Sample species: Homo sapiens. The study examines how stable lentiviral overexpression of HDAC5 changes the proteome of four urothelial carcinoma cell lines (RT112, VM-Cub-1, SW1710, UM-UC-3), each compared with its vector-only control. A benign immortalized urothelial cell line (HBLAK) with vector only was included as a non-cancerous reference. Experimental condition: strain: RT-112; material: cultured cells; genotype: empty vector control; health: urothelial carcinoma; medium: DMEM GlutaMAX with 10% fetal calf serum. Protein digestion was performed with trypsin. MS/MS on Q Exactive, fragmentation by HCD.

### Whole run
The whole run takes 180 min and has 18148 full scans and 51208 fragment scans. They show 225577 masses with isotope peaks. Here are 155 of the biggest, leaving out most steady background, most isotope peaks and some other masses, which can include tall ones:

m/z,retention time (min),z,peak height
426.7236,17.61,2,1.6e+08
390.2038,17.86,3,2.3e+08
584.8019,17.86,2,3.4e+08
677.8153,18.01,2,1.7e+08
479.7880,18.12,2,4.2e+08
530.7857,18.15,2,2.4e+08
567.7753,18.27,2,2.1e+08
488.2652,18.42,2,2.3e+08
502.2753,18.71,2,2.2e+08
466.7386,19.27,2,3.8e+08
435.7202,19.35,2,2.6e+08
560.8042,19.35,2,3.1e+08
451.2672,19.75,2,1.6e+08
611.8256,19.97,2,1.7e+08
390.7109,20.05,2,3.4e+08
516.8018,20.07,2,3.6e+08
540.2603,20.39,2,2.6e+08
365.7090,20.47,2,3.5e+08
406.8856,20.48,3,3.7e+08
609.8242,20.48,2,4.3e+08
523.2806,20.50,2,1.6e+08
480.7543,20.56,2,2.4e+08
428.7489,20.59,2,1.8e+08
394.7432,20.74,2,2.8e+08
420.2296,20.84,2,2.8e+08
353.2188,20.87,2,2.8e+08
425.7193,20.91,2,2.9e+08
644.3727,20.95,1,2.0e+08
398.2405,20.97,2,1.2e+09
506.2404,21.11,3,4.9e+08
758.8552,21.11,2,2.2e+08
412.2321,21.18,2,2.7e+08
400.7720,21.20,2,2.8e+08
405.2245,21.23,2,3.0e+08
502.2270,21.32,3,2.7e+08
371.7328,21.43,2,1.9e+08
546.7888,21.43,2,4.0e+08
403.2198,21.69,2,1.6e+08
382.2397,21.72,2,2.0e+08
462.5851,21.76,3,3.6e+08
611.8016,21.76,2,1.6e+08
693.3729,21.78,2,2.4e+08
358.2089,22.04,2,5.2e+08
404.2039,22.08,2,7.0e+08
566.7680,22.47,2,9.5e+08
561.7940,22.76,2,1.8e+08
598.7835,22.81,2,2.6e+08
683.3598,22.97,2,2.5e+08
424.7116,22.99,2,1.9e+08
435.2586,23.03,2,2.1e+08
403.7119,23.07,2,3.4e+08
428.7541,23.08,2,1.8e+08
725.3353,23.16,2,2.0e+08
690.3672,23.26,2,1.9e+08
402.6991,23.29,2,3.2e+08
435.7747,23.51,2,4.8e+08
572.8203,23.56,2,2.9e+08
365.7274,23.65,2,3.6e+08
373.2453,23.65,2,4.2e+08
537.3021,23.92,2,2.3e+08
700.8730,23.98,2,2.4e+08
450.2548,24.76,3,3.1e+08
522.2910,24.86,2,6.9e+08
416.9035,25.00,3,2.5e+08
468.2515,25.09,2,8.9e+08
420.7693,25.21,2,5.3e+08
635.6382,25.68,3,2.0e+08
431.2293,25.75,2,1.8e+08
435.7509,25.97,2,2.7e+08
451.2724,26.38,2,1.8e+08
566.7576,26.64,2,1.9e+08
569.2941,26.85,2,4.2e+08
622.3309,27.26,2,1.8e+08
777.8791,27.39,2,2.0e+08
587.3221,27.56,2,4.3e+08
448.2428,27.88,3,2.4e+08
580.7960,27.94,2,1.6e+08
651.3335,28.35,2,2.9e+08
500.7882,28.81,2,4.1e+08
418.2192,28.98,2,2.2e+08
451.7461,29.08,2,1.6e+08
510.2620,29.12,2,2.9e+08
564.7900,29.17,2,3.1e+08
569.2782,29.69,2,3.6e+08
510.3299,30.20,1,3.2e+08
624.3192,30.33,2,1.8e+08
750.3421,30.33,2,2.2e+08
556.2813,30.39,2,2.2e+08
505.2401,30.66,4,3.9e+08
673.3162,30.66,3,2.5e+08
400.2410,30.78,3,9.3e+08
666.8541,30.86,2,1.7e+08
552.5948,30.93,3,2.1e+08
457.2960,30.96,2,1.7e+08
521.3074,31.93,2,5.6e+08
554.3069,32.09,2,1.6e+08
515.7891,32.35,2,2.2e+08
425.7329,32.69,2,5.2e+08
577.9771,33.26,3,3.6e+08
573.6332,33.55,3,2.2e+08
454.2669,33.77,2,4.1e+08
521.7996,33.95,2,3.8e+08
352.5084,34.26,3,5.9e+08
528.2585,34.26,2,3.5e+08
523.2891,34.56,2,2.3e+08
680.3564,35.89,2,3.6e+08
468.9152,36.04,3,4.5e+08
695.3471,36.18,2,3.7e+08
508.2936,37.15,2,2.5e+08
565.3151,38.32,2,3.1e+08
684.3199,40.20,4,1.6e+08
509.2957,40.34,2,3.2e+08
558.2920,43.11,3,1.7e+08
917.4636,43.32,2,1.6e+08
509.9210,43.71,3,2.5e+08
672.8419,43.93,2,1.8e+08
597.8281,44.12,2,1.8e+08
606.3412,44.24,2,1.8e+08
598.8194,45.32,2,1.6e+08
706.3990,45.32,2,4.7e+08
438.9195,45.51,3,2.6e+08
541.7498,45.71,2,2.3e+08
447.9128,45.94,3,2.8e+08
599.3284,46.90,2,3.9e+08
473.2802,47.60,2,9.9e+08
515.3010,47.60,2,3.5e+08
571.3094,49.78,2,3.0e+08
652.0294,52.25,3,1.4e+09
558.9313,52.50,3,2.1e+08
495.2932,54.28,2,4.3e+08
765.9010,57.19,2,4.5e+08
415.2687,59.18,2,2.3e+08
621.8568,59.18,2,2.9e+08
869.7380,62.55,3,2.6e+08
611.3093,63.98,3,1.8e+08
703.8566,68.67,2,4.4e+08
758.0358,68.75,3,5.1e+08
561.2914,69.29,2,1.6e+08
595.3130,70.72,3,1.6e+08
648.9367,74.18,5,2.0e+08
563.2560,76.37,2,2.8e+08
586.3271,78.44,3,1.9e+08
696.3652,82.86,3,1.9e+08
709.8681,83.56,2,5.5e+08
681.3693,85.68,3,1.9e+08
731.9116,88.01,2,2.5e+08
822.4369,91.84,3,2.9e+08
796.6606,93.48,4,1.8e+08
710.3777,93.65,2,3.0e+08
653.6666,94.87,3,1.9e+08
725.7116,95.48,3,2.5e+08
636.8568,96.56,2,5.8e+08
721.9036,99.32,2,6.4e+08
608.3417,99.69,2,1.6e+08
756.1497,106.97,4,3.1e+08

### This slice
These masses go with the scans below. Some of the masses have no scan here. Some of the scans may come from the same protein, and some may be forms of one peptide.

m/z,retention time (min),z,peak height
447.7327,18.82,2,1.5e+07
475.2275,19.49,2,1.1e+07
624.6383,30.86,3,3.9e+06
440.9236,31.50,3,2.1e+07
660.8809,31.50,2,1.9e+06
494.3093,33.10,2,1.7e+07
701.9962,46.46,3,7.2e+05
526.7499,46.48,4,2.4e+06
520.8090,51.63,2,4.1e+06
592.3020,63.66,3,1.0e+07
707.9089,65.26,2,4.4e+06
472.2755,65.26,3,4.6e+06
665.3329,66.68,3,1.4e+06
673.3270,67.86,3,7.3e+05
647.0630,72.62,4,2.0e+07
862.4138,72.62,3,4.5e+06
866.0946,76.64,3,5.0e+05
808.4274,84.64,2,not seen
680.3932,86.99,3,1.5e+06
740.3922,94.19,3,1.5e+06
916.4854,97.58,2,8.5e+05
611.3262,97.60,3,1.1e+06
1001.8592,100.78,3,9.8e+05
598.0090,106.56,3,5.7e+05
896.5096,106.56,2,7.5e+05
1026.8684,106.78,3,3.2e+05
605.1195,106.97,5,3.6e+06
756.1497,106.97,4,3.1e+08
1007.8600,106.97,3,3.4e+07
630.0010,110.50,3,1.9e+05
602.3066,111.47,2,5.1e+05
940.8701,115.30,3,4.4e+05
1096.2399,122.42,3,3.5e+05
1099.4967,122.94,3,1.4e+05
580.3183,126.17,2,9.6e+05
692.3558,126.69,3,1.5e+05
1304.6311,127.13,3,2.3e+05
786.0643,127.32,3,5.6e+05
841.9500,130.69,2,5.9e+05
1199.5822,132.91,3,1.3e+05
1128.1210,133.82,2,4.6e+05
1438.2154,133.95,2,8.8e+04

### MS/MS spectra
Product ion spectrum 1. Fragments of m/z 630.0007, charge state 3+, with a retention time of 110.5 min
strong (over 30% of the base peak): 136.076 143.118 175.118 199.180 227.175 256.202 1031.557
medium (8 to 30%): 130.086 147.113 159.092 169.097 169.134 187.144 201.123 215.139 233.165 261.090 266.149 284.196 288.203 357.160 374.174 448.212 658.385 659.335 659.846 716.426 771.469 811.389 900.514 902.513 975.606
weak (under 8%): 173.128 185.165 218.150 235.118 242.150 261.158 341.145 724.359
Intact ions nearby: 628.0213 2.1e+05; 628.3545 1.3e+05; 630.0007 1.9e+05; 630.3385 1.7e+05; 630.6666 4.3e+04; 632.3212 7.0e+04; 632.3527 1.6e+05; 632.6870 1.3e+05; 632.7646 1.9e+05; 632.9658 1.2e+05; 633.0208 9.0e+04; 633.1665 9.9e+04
Top candidate: DGSVLVPPALQSYLGTDR, good
Annotated peaks: 175.118 y1 | 448.212 y4 | 724.359 y6 | 811.389 y7 | 659.335 y12(2+) | 341.145 b4-H2O | 136.076 imm Y

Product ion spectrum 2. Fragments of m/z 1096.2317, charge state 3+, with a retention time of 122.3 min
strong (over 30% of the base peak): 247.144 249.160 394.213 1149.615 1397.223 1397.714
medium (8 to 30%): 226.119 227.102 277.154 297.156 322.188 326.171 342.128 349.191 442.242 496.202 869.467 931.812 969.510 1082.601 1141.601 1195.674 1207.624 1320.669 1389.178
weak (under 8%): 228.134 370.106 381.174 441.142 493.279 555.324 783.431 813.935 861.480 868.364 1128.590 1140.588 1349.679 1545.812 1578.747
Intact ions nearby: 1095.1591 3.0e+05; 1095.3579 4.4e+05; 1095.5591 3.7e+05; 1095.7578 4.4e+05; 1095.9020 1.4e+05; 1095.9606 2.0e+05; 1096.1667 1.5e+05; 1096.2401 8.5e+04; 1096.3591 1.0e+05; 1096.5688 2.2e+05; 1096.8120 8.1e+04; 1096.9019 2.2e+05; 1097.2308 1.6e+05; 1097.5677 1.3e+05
Top candidate: unidentified

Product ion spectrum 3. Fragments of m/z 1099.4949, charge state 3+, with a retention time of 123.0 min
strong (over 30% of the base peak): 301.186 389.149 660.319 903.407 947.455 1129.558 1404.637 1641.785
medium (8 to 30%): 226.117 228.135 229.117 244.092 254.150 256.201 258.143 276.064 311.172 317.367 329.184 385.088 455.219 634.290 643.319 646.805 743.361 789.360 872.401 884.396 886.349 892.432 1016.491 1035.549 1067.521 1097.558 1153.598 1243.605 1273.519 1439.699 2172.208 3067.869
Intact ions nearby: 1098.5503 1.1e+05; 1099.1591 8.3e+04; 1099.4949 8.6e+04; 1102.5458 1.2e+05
Top candidate: ATDGSLQSEDWTLNMEIC(cam)DIINETEEGPK via the M+1 peak, good
Annotated peaks: 301.186 y3 | 660.319 y6 | 789.360 y7 | 903.407 y8 | 1016.491 y9 | 1129.558 y10 | 1404.637 b13 | 1273.519 b12-H2O | 258.143 int. GSL | 311.172 int. SLQ-H2O | 329.184 int. SLQ | 389.149 int. IC(cam)D

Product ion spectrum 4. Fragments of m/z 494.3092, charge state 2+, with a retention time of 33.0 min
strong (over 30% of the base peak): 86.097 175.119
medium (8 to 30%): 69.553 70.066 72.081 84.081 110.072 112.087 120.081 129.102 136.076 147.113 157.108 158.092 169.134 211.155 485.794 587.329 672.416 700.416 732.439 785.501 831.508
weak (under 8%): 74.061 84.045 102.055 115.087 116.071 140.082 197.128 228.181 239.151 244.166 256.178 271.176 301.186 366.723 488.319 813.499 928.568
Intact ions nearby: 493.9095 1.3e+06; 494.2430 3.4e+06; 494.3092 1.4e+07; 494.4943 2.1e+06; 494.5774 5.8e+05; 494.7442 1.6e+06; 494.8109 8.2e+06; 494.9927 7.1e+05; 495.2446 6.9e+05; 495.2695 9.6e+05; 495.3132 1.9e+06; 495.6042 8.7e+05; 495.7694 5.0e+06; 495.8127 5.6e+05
Top candidate: RVPFSLLR, firm
Annotated peaks: 175.119 y1 | 488.319 y4 | 732.439 y6 | 366.723 y6(2+) | 831.508 y7 | 256.178 b2 | 587.329 b5 | 700.416 b6 | 813.499 b7 | 157.108 y1-H2O | 158.092 y1-NH3 | 271.176 y2-NH3 | 239.151 b2-NH3 | 228.181 a2 | 672.416 a6 | 785.501 a7 | 485.794 precursor-NH3(2+) | 169.134 int. VP-CO | 197.128 int. VP | 70.066 imm P | 72.081 imm V | 86.097 imm L/I | 112.087 imm R-NH3 | 120.081 imm F

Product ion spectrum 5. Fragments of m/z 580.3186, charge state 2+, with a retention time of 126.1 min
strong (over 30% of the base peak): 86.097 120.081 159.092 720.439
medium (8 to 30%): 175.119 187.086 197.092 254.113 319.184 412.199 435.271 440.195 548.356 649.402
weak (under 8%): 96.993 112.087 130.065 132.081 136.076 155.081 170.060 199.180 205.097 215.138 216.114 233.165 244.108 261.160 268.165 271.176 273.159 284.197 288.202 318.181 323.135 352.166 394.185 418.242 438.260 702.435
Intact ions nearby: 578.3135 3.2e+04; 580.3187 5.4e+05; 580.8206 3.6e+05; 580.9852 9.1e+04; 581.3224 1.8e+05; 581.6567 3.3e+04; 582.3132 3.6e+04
Top candidate: VN(-nh3)GWATLFLR, fair
Annotated peaks: 175.119 y1 | 288.202 y2 | 435.271 y3 | 548.356 y4 | 649.402 y5 | 720.439 y6 | 197.092 b2 | 254.113 b3 | 440.195 b4 | 271.176 y2-NH3 | 418.242 y3-NH3 | 702.435 y6-H2O | 412.199 a4 | 215.138 int. TL | 216.114 int. GW-CO | 233.165 int. LF-CO | 244.108 int. GW | 261.160 int. LF | 86.097 imm L/I | 112.087 imm R-NH3 | 120.081 imm F | 159.092 imm W

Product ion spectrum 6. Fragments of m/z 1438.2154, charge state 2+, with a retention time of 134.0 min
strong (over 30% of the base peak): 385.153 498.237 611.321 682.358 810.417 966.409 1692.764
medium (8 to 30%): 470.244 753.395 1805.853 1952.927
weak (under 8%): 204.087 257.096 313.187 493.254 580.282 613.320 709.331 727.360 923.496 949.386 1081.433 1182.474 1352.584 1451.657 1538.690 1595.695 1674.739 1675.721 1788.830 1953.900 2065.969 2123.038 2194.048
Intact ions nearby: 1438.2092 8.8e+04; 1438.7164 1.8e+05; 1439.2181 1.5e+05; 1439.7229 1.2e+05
Top candidate: C(pyrocam)LQILAAGLFLPGSVGITDPC(cam)ESGNFR, fair
Annotated peaks: 493.254 y4 | 580.282 y5 | 709.331 y6 | 966.409 y8 | 1081.433 y9 | 1182.474 y10 | 1352.584 y12 | 1451.657 y13 | 1538.690 y14 | 1595.695 y15 | 1692.764 y16 | 1805.853 y17 | 1952.927 y18 | 2123.038 y20 | 2194.048 y21 | 257.096 b2 | 385.153 b3 | 498.237 b4 | 611.321 b5 | 682.358 b6 | 753.395 b7 | 810.417 b8 | 923.496 b9 | 949.386 y8-NH3 | 1674.739 y16-H2O | 1675.721 y16-NH3 | 1788.830 y17-NH3 | 470.244 a4 | 313.187 int. LAAG

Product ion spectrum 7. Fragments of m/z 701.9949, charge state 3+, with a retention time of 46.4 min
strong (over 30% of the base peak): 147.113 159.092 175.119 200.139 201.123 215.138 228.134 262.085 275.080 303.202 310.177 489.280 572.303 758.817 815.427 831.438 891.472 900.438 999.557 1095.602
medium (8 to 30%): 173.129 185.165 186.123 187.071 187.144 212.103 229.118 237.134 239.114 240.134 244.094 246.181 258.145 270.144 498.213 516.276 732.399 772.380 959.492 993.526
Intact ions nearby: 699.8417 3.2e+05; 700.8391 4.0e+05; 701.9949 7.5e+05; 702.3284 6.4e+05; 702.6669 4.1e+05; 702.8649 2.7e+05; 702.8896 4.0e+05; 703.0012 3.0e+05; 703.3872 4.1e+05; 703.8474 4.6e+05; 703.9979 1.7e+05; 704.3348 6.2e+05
Top candidate: TC(cam)VHTFFDHQDQVWGVK, firm
Annotated peaks: 147.113 y1 | 246.181 y2 | 303.202 y3 | 489.280 y4 | 831.438 y7 | 959.492 y8 | 262.085 b2 | 498.213 b4 | 758.817 b12(2+) | 159.092 imm W

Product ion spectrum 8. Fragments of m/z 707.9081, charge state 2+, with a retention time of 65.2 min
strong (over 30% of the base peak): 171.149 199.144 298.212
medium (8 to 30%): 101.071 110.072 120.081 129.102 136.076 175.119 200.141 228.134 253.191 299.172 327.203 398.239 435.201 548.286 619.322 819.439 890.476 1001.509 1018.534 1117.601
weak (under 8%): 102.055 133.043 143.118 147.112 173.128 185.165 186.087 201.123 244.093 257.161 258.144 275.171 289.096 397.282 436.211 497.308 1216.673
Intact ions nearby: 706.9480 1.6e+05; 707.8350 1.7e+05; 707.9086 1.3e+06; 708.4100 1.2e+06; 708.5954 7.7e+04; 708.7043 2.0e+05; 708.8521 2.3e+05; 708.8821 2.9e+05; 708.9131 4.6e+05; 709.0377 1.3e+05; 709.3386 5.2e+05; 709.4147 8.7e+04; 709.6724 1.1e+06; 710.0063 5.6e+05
Top candidate: VVVVQAISALC(cam)QK, firm
Annotated peaks: 147.112 y1 | 275.171 y2 | 435.201 y3 | 548.286 y4 | 619.322 y5 | 819.439 y7 | 890.476 y8 | 1018.534 y9 | 1117.601 y10 | 1216.673 y11 | 199.144 b2 | 298.212 b3 | 397.282 b4 | 129.102 y1-H2O | 257.161 y2-H2O | 258.144 y2-NH3 | 1001.509 y9-NH3 | 171.149 a2 | 173.128 int. IS-CO | 201.123 int. IS | 228.134 int. VQ | 289.096 int. C(cam)Q | 299.172 int. VQA | 327.203 int. VVQ | 398.239 int. VVQA | 101.071 imm Q | 133.043 imm C(cam)

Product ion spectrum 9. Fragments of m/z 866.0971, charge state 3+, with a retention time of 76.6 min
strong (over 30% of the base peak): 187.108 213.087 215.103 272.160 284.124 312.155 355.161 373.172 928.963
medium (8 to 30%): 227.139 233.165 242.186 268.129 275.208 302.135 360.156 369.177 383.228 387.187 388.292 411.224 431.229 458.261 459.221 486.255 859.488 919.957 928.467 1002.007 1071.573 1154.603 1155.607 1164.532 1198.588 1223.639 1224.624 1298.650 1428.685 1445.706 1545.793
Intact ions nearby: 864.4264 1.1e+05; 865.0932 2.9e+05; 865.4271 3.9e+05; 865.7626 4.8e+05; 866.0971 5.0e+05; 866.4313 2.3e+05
Top candidate: VVIGMDVAASEFFRSGKYDLDFK via the M+2 peak, tentative
Annotated peaks: 928.467 y7 | 1198.588 y21(2+)

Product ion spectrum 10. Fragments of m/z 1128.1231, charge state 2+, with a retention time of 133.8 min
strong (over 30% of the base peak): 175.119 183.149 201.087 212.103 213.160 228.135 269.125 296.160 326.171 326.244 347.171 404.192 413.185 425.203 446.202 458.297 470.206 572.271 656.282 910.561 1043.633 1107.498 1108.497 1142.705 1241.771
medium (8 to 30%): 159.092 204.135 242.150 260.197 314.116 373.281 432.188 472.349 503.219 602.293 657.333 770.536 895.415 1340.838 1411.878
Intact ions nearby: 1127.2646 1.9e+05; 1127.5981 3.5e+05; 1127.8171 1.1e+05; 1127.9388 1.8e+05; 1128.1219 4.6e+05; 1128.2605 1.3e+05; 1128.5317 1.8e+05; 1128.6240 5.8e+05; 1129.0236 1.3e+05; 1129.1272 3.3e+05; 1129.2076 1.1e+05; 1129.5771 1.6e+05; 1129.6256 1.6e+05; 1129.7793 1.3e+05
Top candidate: C(pyrocam)VAVGPGGYAVVVC(cam)IGQIVLLK, fair
Annotated peaks: 260.197 y2 | 373.281 y3 | 472.349 y4 | 1043.633 y9 | 1142.705 y10 | 1241.771 y11 | 1340.838 y12 | 1411.878 y13 | 314.116 b3 | 413.185 b4 | 470.206 b5 | 212.103 int. GPG | 228.135 int. AVG | 269.125 int. GPGG | 326.244 int. IVL | 446.202 int. PGGYA

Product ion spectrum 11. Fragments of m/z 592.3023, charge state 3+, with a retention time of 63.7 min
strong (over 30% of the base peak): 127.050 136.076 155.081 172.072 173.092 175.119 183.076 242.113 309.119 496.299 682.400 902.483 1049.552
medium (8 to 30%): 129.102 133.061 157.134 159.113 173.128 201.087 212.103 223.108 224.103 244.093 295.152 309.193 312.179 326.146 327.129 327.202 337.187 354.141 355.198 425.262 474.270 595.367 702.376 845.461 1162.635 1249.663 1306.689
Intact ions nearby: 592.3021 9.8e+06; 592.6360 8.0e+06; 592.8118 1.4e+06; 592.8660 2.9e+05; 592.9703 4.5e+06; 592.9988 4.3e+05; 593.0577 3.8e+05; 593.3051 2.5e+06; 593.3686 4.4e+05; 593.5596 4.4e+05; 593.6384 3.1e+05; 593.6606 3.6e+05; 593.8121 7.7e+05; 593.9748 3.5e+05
Top candidate: EAGNPGSLFGYSVALHR, firm
Annotated peaks: 175.119 y1 | 312.179 y2 | 425.262 y3 | 496.299 y4 | 595.367 y5 | 682.400 y6 | 845.461 y7 | 902.483 y8 | 1049.552 y9 | 1162.635 y10 | 1249.663 y11 | 1306.689 y12 | 702.376 y13(2+) | 201.087 b2 | 295.152 y2-NH3 | 183.076 b2-H2O | 354.141 b4-H2O | 173.092 a2 | 155.081 int. PG | 172.072 int. GN | 212.103 int. NP | 224.103 int. PGS-H2O | 242.113 int. PGS | 326.146 int. GNPG | 355.198 int. PGSL | 136.076 imm Y

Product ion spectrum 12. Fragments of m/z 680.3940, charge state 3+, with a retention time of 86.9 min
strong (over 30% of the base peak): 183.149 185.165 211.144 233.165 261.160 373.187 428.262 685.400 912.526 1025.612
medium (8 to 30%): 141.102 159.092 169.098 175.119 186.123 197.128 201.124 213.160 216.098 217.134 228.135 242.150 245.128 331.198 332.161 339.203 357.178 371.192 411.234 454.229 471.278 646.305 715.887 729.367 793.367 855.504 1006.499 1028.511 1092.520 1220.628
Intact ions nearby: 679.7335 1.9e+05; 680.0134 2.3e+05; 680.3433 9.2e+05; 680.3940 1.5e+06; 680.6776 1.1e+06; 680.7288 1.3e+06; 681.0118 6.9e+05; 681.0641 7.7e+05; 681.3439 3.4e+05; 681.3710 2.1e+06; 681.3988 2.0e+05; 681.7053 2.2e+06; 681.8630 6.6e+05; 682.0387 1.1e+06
Top candidate: LPLQDVYK(cam)IGGIGTVPVGR, speculative
Annotated peaks: 175.119 y1 | 428.262 y4 | 685.400 y7 | 855.504 y9 | 912.526 y10 | 1025.612 y11 | 211.144 b2 | 411.234 y4-NH3 | 183.149 a2 | 197.128 int. VP | 201.124 int. TV | 228.135 int. IGG | 242.150 int. LQ | 339.203 int. PLQ | 357.178 int. LQD | 454.229 int. PLQD

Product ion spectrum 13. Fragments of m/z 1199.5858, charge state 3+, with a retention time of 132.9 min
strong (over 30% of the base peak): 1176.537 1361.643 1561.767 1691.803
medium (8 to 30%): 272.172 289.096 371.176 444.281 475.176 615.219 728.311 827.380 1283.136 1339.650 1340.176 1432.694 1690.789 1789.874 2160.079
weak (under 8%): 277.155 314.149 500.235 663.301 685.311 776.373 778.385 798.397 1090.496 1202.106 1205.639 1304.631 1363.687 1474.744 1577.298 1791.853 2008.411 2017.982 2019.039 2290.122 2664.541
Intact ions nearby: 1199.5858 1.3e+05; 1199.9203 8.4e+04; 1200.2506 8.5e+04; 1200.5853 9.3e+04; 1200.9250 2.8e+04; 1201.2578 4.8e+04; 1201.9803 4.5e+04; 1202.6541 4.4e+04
Top candidate: FSPLC(cam)QWLYLEAADIVESLGKPEC(cam)EEFLPR, good
Annotated peaks: 272.172 y2 | 1176.537 y9 | 1304.631 y10 | 1361.643 y11 | 1474.744 y12 | 1561.767 y13 | 1690.789 y14 | 1789.874 y15 | 2017.982 y17 | 2160.079 y19 | 1283.136 y22(2+) | 1339.650 y23(2+) | 1432.694 y24(2+) | 314.149 b3-H2O | 1202.106 b21-H2O(2+) | 277.155 int. LY | 289.096 int. C(cam)Q | 371.176 int. PLC(cam) | 475.176 int. C(cam)QW | 685.311 int. PLC(cam)QW | 798.397 int. PLC(cam)QWL | 1691.803 y14 isotope

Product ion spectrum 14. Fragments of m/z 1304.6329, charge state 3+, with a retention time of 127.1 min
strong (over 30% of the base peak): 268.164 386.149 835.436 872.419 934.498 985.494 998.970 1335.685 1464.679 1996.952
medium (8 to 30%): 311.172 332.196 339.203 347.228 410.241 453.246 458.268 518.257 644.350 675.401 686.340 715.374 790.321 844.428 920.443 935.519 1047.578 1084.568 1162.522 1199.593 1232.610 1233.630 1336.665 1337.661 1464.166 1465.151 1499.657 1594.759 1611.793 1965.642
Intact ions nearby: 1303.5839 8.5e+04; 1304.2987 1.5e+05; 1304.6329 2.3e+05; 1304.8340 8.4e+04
Top candidate: LAEKEDWIVDNEGLTSLPC(cam)QFEQC(cam)IVC(cam)SLQSLK via the M+2 peak, good; else LAEKEDWIVDN(deam)EGLTSLPC(cam)QFEQC(cam)IVC(cam)SLQSLK via the M+1 peak, speculative
Annotated peaks for the first candidate: 347.228 y3 | 675.401 y6 | 835.436 y7 | 934.498 y8 | 1047.578 y9 | 1335.685 y11 | 1611.793 y13 | 1996.952 y16 | 998.970 y16(2+) | 686.340 b6 | 872.419 b7 | 985.494 b8 | 1084.568 b9 | 1199.593 b10 | 458.268 y4-NH3 | 1594.759 b14-H2O | 386.149 int. PC(cam)Q | 790.321 int. PC(cam)QFEQ

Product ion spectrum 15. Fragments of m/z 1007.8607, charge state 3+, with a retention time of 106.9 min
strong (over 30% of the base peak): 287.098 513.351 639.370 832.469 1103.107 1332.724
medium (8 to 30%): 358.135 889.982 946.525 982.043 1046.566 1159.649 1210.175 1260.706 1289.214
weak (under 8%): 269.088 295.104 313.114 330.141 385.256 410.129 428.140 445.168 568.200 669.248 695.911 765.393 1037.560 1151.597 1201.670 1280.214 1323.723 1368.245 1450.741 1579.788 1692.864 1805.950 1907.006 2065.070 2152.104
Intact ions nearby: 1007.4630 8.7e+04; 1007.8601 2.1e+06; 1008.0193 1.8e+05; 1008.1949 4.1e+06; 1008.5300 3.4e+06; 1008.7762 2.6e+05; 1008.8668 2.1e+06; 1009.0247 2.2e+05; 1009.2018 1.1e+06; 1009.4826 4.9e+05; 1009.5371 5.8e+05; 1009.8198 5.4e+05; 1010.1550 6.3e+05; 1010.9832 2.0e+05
Top candidate: DGNASGTTLLEALDC(cam)ILPPTRPTDKPLR, firm
Annotated peaks: 385.256 y3 | 513.351 y4 | 639.370 y11(2+) | 695.911 y12(2+) | 832.469 y14(2+) | 889.982 y15(2+) | 946.525 y16(2+) | 982.043 y17(2+) | 1046.566 y18(2+) | 1103.107 y19(2+) | 1159.649 y20(2+) | 1210.175 y21(2+) | 1260.706 y22(2+) | 1289.214 y23(2+) | 1332.724 y24(2+) | 1368.245 y25(2+) | 287.098 b3 | 358.135 b4 | 445.168 b5 | 1037.560 y18-H2O(2+) | 1201.670 y21-NH3(2+) | 1323.723 y24-H2O(2+) | 269.088 b3-H2O | 428.140 b5-NH3 | 330.141 a4

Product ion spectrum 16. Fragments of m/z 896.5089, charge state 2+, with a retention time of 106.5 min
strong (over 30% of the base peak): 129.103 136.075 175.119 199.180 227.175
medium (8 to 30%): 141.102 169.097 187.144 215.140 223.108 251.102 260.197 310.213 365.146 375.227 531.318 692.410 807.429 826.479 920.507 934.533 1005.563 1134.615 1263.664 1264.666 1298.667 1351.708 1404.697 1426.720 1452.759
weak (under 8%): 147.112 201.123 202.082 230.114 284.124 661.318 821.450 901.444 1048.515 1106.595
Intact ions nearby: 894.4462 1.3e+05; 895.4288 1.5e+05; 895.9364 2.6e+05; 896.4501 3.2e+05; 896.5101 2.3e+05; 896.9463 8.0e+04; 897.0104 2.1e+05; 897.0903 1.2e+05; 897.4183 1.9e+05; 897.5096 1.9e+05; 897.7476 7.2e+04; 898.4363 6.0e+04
Top candidate: LILTSSASVIFEGVDIK, firm
Annotated peaks: 147.112 y1 | 260.197 y2 | 375.227 y3 | 531.318 y5 | 807.429 y7 | 920.507 y8 | 1106.595 y10 | 1264.666 y12 | 1351.708 y13 | 1452.759 y14 | 227.175 b2 | 129.103 y1-H2O | 199.180 a2 | 187.144 int. LT-CO | 215.140 int. LT

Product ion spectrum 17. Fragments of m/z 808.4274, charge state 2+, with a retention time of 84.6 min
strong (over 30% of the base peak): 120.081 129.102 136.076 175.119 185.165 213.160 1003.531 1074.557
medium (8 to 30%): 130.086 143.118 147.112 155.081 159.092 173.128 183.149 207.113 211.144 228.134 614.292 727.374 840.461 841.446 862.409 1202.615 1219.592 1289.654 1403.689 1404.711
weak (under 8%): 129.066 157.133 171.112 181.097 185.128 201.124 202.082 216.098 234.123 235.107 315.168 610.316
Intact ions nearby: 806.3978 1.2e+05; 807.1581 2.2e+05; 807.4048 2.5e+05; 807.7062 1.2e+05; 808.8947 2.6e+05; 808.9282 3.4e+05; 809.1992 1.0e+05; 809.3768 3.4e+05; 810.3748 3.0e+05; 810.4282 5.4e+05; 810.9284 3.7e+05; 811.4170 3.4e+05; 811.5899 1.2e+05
Top candidate: VLNSQAYLLFYER, firm
Annotated peaks: 175.119 y1 | 614.292 y4 | 727.374 y5 | 840.461 y6 | 1003.531 y7 | 1074.557 y8 | 1202.615 y9 | 1289.654 y10 | 1403.689 y11 | 213.160 b2 | 185.165 a2 | 202.082 int. NS | 207.113 int. AY-CO | 216.098 int. SQ | 228.134 int. LN | 235.107 int. AY | 315.168 int. LNS | 120.081 imm F | 136.076 imm Y

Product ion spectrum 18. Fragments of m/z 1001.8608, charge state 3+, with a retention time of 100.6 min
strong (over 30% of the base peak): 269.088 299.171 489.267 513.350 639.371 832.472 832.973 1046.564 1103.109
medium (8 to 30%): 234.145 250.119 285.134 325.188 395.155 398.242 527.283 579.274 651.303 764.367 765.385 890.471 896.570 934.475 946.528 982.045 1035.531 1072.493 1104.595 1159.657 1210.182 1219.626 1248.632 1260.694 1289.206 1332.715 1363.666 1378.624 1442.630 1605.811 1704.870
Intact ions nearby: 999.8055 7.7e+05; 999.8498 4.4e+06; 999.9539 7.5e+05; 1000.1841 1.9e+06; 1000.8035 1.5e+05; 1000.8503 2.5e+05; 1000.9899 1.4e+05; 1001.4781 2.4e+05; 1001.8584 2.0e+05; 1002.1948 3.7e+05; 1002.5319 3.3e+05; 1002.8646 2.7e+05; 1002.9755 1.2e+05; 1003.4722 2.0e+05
Top candidate: D(-h2o)GNASGTTLLEALDC(cam)ILPPTRPTDKPLR, tentative
Annotated peaks: 513.350 y4 | 639.371 y11(2+) | 832.472 y14(2+) | 946.528 y16(2+) | 982.045 y17(2+) | 1046.564 y18(2+) | 1103.109 y19(2+) | 1159.657 y20(2+) | 1210.182 y21(2+) | 1260.694 y22(2+) | 1289.206 y23(2+) | 1332.715 y24(2+) | 269.088 b3 | 832.973 y14(2+) isotope

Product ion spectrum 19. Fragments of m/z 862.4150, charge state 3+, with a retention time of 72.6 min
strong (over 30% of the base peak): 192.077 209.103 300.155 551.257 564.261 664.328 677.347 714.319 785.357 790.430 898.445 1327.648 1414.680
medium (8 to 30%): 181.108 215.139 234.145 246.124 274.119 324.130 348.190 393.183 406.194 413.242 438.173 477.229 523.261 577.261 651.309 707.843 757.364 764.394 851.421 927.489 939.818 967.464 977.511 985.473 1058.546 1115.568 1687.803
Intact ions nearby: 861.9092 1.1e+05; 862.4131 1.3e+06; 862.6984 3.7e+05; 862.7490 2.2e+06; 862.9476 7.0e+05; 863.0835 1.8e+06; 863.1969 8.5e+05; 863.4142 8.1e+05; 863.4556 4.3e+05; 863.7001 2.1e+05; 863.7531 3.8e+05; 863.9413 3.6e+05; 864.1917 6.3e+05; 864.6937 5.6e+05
Top candidate: AHDGGIYAISWSPDSTHLLSASGDK, firm
Annotated peaks: 406.194 y4 | 477.229 y5 | 564.261 y6 | 677.347 y7 | 790.430 y8 | 927.489 y9 | 1115.568 y11 | 1327.648 y13 | 664.328 y13(2+) | 1414.680 y14 | 707.843 y14(2+) | 1687.803 y16 | 209.103 b2 | 324.130 b3 | 438.173 b5 | 551.257 b6 | 714.319 b7 | 785.357 b8 | 393.183 b8(2+) | 898.445 b9 | 985.473 b10 | 274.119 y6-NH3(2+) | 967.464 b10-H2O | 181.108 a2 | 523.261 a6 | 757.364 a8 | 348.190 int. IYA | 651.309 int. PDSTHL

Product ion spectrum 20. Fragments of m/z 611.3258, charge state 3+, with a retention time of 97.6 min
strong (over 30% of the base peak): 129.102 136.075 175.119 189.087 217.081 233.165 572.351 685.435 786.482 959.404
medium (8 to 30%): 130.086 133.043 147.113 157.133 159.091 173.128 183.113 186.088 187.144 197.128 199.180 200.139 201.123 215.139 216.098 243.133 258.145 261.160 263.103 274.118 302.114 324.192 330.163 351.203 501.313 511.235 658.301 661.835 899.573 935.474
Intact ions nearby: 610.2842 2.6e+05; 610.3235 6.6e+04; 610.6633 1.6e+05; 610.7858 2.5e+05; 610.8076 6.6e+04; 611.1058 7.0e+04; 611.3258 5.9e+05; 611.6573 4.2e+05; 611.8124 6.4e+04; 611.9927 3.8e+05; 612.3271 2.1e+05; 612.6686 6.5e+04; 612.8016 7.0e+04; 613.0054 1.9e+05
Top candidate: SELEC(cam)VTNITLANVIR, firm
Annotated peaks: 175.119 y1 | 501.313 y4 | 572.351 y5 | 685.435 y6 | 786.482 y7 | 899.573 y8 | 217.081 b2 | 330.163 b3 | 189.087 a2 | 133.043 imm C(cam)

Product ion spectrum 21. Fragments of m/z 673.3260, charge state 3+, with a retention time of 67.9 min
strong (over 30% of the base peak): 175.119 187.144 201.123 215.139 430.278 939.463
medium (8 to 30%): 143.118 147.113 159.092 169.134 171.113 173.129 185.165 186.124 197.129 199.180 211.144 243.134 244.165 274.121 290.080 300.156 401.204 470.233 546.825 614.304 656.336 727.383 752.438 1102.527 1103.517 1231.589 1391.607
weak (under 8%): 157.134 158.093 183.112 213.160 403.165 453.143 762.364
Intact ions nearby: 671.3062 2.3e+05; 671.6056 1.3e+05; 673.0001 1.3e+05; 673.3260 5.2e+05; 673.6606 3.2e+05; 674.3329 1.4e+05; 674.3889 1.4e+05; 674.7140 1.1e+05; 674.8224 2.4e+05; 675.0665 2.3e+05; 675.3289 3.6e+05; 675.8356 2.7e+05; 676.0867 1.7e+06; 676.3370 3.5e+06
Top candidate: TLADIIC(cam)EYPDIHQSSR, firm
Annotated peaks: 175.119 y1 | 614.304 y5 | 727.383 y6 | 939.463 y8 | 470.233 y8(2+) | 1102.527 y9 | 1231.589 y10 | 1391.607 y11 | 215.139 b2 | 401.204 b4 | 158.093 y1-NH3 | 197.129 b2-H2O | 762.364 b13-H2O(2+) | 187.144 a2 | 274.121 int. IC(cam) | 290.080 int. C(cam)E | 300.156 int. LAD | 403.165 int. IC(cam)E | 453.143 int. C(cam)EY

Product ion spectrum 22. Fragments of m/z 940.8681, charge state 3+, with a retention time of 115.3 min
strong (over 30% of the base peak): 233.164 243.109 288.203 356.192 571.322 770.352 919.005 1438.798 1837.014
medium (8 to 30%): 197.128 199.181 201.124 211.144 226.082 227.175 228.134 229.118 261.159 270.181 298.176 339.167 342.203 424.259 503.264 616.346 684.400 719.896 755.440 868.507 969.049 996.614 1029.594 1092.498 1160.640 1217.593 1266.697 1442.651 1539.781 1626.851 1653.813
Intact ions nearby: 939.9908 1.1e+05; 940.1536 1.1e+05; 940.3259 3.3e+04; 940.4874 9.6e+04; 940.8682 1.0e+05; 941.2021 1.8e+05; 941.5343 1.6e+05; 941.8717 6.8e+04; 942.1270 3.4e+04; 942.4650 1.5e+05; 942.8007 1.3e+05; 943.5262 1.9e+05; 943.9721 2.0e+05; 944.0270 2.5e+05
Top candidate: FINQLLGVVPLSTPTEDKLALPADIR, good
Annotated peaks: 288.203 y2 | 571.322 y5 | 684.400 y6 | 755.440 y7 | 996.614 y9 | 1438.798 y13 | 719.896 y13(2+) | 1626.851 y15 | 1837.014 y17 | 919.005 y17(2+) | 261.159 b2 | 503.264 b4 | 616.346 b5 | 868.507 b8-NH3 | 233.164 a2 | 197.128 int. VP | 199.181 int. LL-CO | 201.124 int. LS | 211.144 int. PL | 227.175 int. LL | 228.134 int. IN | 229.118 int. DI | 243.109 int. NQ | 270.181 int. LGV | 298.176 int. PLS | 356.192 int. INQ

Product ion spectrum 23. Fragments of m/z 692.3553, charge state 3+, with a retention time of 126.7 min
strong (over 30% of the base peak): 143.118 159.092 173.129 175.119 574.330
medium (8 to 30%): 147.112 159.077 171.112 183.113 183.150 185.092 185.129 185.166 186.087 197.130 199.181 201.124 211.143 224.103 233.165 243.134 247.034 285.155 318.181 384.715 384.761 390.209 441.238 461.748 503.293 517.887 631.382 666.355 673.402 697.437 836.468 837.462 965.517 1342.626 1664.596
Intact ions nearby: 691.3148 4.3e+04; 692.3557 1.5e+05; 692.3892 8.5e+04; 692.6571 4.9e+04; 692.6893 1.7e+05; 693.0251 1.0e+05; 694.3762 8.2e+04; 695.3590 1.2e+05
Top candidate: GLFVC(cam)C(cam)LFLEYVALSQR, firm
Annotated peaks: 175.119 y1 | 390.209 y3 | 503.293 y4 | 574.330 y5 | 673.402 y6 | 836.468 y7 | 171.112 b2 | 318.181 b3 | 143.118 a2 | 173.129 int. LS-CO | 183.113 int. LS-H2O | 185.129 int. AL | 201.124 int. LS | 243.134 int. LE

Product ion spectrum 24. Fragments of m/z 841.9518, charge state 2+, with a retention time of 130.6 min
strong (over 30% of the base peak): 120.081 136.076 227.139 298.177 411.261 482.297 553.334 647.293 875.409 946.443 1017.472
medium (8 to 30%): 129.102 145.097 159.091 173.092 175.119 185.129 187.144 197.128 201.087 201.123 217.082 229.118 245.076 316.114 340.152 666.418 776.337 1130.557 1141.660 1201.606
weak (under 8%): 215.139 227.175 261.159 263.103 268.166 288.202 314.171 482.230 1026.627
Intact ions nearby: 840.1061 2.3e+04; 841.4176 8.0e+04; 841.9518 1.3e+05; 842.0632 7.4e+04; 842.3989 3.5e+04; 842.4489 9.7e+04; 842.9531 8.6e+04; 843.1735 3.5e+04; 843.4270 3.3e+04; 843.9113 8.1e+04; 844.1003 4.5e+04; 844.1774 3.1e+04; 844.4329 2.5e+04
Top candidate: (ac)-ALALAALAAVEPAC(cam)GSR, firm
Annotated peaks: 175.119 y1 | 647.293 y6 | 776.337 y7 | 875.409 y8 | 946.443 y9 | 1017.472 y10 | 1130.557 y11 | 1201.606 y12 | 227.139 b2 | 298.177 b3 | 411.261 b4 | 482.297 b5 | 553.334 b6 | 666.418 b7 | 185.129 int. LA | 201.123 int. VE-CO | 229.118 int. VE

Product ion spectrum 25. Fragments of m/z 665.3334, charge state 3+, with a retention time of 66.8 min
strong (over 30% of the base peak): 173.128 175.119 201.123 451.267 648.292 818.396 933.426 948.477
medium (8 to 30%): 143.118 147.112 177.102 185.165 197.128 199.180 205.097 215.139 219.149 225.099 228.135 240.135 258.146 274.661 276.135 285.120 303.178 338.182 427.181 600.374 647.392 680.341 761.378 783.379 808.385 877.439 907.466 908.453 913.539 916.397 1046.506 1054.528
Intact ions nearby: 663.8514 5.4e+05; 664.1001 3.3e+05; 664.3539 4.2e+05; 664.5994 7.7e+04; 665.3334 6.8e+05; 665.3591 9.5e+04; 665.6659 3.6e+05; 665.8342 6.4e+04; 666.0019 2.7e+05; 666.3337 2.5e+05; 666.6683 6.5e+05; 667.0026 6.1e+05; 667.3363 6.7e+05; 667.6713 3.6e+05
Top candidate: unidentified

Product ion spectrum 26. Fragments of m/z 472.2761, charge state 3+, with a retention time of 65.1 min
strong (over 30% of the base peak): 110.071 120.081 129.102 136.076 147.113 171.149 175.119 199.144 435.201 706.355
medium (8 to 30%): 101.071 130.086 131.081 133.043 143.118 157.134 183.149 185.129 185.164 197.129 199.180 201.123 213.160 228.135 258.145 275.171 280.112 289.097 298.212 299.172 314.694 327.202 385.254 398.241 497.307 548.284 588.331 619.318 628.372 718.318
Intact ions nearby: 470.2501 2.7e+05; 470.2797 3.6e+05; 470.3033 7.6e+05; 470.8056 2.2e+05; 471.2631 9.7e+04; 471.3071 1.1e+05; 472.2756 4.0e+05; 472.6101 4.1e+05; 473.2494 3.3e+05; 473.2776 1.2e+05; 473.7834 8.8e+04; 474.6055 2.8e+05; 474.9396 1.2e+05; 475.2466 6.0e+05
Same neutral mass as scan 8, at another charge and at about the same time. Recurring here: scan 8's b2, b3, y1, y2, y3, y4 and y5.
Top candidate: VVVVQAISALC(cam)QK, firm
Annotated peaks: 147.113 y1 | 275.171 y2 | 435.201 y3 | 548.284 y4 | 619.318 y5 | 706.355 y6 | 199.144 b2 | 298.212 b3 | 129.102 y1-H2O | 130.086 y1-NH3 | 258.145 y2-NH3 | 171.149 a2 | 299.172 int. VQA | 327.202 int. VVQ | 398.241 int. VVQA | 101.071 imm Q | 133.043 imm C(cam)

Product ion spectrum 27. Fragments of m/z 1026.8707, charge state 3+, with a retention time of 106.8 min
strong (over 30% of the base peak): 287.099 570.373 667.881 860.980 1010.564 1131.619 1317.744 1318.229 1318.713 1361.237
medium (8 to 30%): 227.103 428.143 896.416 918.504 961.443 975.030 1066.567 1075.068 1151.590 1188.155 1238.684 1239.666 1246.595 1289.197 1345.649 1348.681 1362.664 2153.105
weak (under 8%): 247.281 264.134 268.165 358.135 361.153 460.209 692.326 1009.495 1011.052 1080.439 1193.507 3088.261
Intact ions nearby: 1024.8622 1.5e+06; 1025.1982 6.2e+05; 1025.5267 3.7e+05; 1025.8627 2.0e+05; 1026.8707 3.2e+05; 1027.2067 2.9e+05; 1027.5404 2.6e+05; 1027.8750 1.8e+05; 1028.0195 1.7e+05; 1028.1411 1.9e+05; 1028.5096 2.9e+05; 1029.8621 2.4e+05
Top candidate: DGNASGTTLLEALDC(cam)ILPPTRPTDK(cam)PLR, speculative
Annotated peaks: 570.373 y4 | 667.881 y11(2+) | 860.980 y14(2+) | 918.504 y15(2+) | 975.030 y16(2+) | 1010.564 y17(2+) | 1075.068 y18(2+) | 1131.619 y19(2+) | 1188.155 y20(2+) | 1238.684 y21(2+) | 1289.197 y22(2+) | 1361.237 y24(2+) | 287.099 b3 | 358.135 b4 | 1317.744 y11-NH3 | 1066.567 y18-NH3(2+) | 428.143 b5-NH3 | 1246.595 b24-NH3(2+)

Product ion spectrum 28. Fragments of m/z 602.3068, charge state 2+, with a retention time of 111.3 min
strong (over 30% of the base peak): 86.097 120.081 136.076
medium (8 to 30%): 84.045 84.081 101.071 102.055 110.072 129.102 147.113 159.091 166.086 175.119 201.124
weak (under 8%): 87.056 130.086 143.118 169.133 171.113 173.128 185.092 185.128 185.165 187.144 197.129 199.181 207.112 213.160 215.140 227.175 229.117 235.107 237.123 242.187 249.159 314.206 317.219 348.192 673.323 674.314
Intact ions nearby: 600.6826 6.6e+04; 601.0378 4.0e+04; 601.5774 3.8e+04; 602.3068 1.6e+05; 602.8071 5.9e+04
Top candidate: none found

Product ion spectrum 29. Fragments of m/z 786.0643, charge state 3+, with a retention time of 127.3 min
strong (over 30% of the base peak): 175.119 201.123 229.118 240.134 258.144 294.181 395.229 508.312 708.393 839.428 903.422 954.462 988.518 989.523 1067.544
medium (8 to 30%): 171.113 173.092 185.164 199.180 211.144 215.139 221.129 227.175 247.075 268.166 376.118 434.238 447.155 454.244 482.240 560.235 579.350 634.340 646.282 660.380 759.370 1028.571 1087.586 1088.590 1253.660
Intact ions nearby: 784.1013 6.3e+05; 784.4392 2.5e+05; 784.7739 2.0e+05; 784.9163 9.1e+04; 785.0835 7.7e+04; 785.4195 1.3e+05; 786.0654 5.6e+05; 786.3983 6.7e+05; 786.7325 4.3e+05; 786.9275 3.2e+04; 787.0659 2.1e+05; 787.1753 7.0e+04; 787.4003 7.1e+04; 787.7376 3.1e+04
Top candidate: GSLLGC(cam)SIDISSVLDMEAITFK, firm
Annotated peaks: 294.181 y2 | 395.229 y3 | 508.312 y4 | 579.350 y5 | 708.393 y6 | 839.428 y7 | 954.462 y8 | 1067.544 y9 | 258.144 b3 | 903.422 b9 | 240.134 b3-H2O | 171.113 int. LG | 199.180 int. LL-CO | 201.123 int. SL | 215.139 int. IT | 227.175 int. LL | 229.118 int. ID | 247.075 int. DM | 376.118 int. DME | 447.155 int. DMEA

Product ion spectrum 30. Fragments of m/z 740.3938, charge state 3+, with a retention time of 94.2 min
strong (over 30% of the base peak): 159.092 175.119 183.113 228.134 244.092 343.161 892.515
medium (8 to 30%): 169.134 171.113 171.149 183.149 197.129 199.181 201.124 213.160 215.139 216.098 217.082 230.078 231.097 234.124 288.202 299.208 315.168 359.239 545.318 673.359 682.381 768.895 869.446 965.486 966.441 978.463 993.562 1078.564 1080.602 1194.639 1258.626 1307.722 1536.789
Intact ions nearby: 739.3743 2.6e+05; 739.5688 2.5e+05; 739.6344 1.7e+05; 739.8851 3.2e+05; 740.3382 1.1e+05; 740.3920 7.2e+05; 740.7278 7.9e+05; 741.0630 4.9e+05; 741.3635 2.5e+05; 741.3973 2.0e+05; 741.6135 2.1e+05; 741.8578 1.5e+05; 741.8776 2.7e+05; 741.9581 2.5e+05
Top candidate: GAVVDQLGGDLNSTPLHWAIR, firm
Annotated peaks: 175.119 y1 | 288.202 y2 | 359.239 y3 | 545.318 y4 | 682.381 y5 | 892.515 y7 | 993.562 y8 | 1080.602 y9 | 1194.639 y10 | 1307.722 y11 | 1536.789 y14 | 768.895 y14(2+) | 228.134 b3 | 171.113 int. AV | 216.098 int. DQ-CO | 230.078 int. GGD | 244.092 int. DQ | 315.168 int. LNS | 343.161 int. VDQ | 159.092 imm W

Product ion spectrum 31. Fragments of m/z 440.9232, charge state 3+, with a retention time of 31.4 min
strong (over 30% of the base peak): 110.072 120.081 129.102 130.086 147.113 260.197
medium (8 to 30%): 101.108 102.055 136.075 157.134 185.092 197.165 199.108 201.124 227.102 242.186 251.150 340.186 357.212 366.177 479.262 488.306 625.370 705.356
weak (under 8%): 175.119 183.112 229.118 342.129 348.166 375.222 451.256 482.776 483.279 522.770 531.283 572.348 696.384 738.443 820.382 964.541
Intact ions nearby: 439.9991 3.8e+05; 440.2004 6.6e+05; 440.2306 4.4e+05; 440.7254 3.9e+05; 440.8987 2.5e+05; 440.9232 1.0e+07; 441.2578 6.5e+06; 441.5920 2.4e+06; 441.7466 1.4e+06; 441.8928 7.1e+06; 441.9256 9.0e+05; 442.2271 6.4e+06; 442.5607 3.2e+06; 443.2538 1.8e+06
Top candidate: KLDPELHLDIK, firm
Annotated peaks: 147.113 y1 | 260.197 y2 | 375.222 y3 | 488.306 y4 | 625.370 y5 | 738.443 y6 | 964.541 y8 | 482.776 y8(2+) | 242.186 b2 | 357.212 b3 | 696.384 b6 | 531.283 b9(2+) | 129.102 y1-H2O | 130.086 y1-NH3 | 340.186 b3-NH3 | 522.770 b9-NH3(2+) | 101.108 a1 | 199.108 int. PE-CO | 201.124 int. LD-CO | 227.102 int. PE | 229.118 int. LD | 251.150 int. LH | 342.129 int. DPE | 366.177 int. HLD | 479.262 int. LHLD | 705.356 int. PELHLD | 102.055 imm E | 110.072 imm H | 483.279 y8(2+) isotope

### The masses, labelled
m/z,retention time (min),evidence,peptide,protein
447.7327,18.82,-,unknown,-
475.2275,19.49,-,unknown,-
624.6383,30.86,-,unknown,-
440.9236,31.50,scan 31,KLDPELHLDIK,ILF2
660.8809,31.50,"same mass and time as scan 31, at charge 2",KLDPELHLDIK,ILF2
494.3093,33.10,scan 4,RVPFSLLR,HSPB1
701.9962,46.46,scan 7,TC(cam)VHTFFDHQDQVWGVK,SKIC8
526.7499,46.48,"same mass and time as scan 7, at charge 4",TC(cam)VHTFFDHQDQVWGVK,SKIC8
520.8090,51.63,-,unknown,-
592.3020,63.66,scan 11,EAGNPGSLFGYSVALHR,ITGA3
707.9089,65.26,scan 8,VVVVQAISALC(cam)QK,COPG1 (or a close relative)
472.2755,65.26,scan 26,VVVVQAISALC(cam)QK,COPG1 (or a close relative)
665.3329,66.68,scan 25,unknown,-
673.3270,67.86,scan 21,TLADIIC(cam)EYPDIHQSSR,POLE2
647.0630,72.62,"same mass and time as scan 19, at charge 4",AHDGGIYAISWSPDSTHLLSASGDK,WDR1
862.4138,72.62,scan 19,AHDGGIYAISWSPDSTHLLSASGDK,WDR1
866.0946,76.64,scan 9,VVIGMDVAASEFFRSGKYDLDFK via the M+2 peak (uncertain),"ENO1, if the peptide is right"
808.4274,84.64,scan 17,VLNSQAYLLFYER,USP16
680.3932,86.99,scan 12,LPLQDVYK(cam)IGGIGTVPVGR (only a guess),"EEF1A1 (or a close relative), if the peptide is right"
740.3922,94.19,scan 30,GAVVDQLGGDLNSTPLHWAIR,ZDHHC13
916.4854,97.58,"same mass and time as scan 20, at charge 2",SELEC(cam)VTNITLANVIR,WASF2
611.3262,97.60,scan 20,SELEC(cam)VTNITLANVIR,WASF2
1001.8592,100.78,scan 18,D(-h2o)GNASGTTLLEALDC(cam)ILPPTRPTDKPLR (only a guess),"EEF1A1 (or a close relative), if the peptide is right"
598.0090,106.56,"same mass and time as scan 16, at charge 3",LILTSSASVIFEGVDIK,NSDHL
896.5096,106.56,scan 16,LILTSSASVIFEGVDIK,NSDHL
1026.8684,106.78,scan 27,DGNASGTTLLEALDC(cam)ILPPTRPTDK(cam)PLR (only a guess),"EEF1A1 (or a close relative), if the peptide is right"
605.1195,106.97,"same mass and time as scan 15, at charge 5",DGNASGTTLLEALDC(cam)ILPPTRPTDKPLR,EEF1A1 (or a close relative)
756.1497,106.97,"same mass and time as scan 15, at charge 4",DGNASGTTLLEALDC(cam)ILPPTRPTDKPLR,EEF1A1 (or a close relative)
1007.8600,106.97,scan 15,DGNASGTTLLEALDC(cam)ILPPTRPTDKPLR,EEF1A1 (or a close relative)
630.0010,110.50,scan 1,DGSVLVPPALQSYLGTDR,SARS2
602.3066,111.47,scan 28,unknown,-
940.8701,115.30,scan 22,FINQLLGVVPLSTPTEDKLALPADIR,NAA25
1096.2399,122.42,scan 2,unknown,-
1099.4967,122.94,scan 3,ATDGSLQSEDWTLNMEIC(cam)DIINETEEGPK via the M+1 peak,TOM1L2
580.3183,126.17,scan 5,VN(-nh3)GWATLFLR (uncertain),"ITGA3, if the peptide is right"
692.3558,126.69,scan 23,GLFVC(cam)C(cam)LFLEYVALSQR,NOP14
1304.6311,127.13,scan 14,LAEKEDWIVDNEGLTSLPC(cam)QFEQC(cam)IVC(cam)SLQSLK via the M+2 peak,EXOC2
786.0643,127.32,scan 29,GSLLGC(cam)SIDISSVLDMEAITFK,CAPN1
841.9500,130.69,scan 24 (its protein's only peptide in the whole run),(ac)-ALALAALAAVEPAC(cam)GSR,NDFIP1 (rests on one peptide)
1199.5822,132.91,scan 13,FSPLC(cam)QWLYLEAADIVESLGKPEC(cam)EEFLPR,UBA6
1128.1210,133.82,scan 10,C(pyrocam)VAVGPGGYAVVVC(cam)IGQIVLLK (uncertain),"WDR1, if the peptide is right"
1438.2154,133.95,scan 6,C(pyrocam)LQILAAGLFLPGSVGITDPC(cam)ESGNFR (uncertain),"ILF2, if the peptide is right"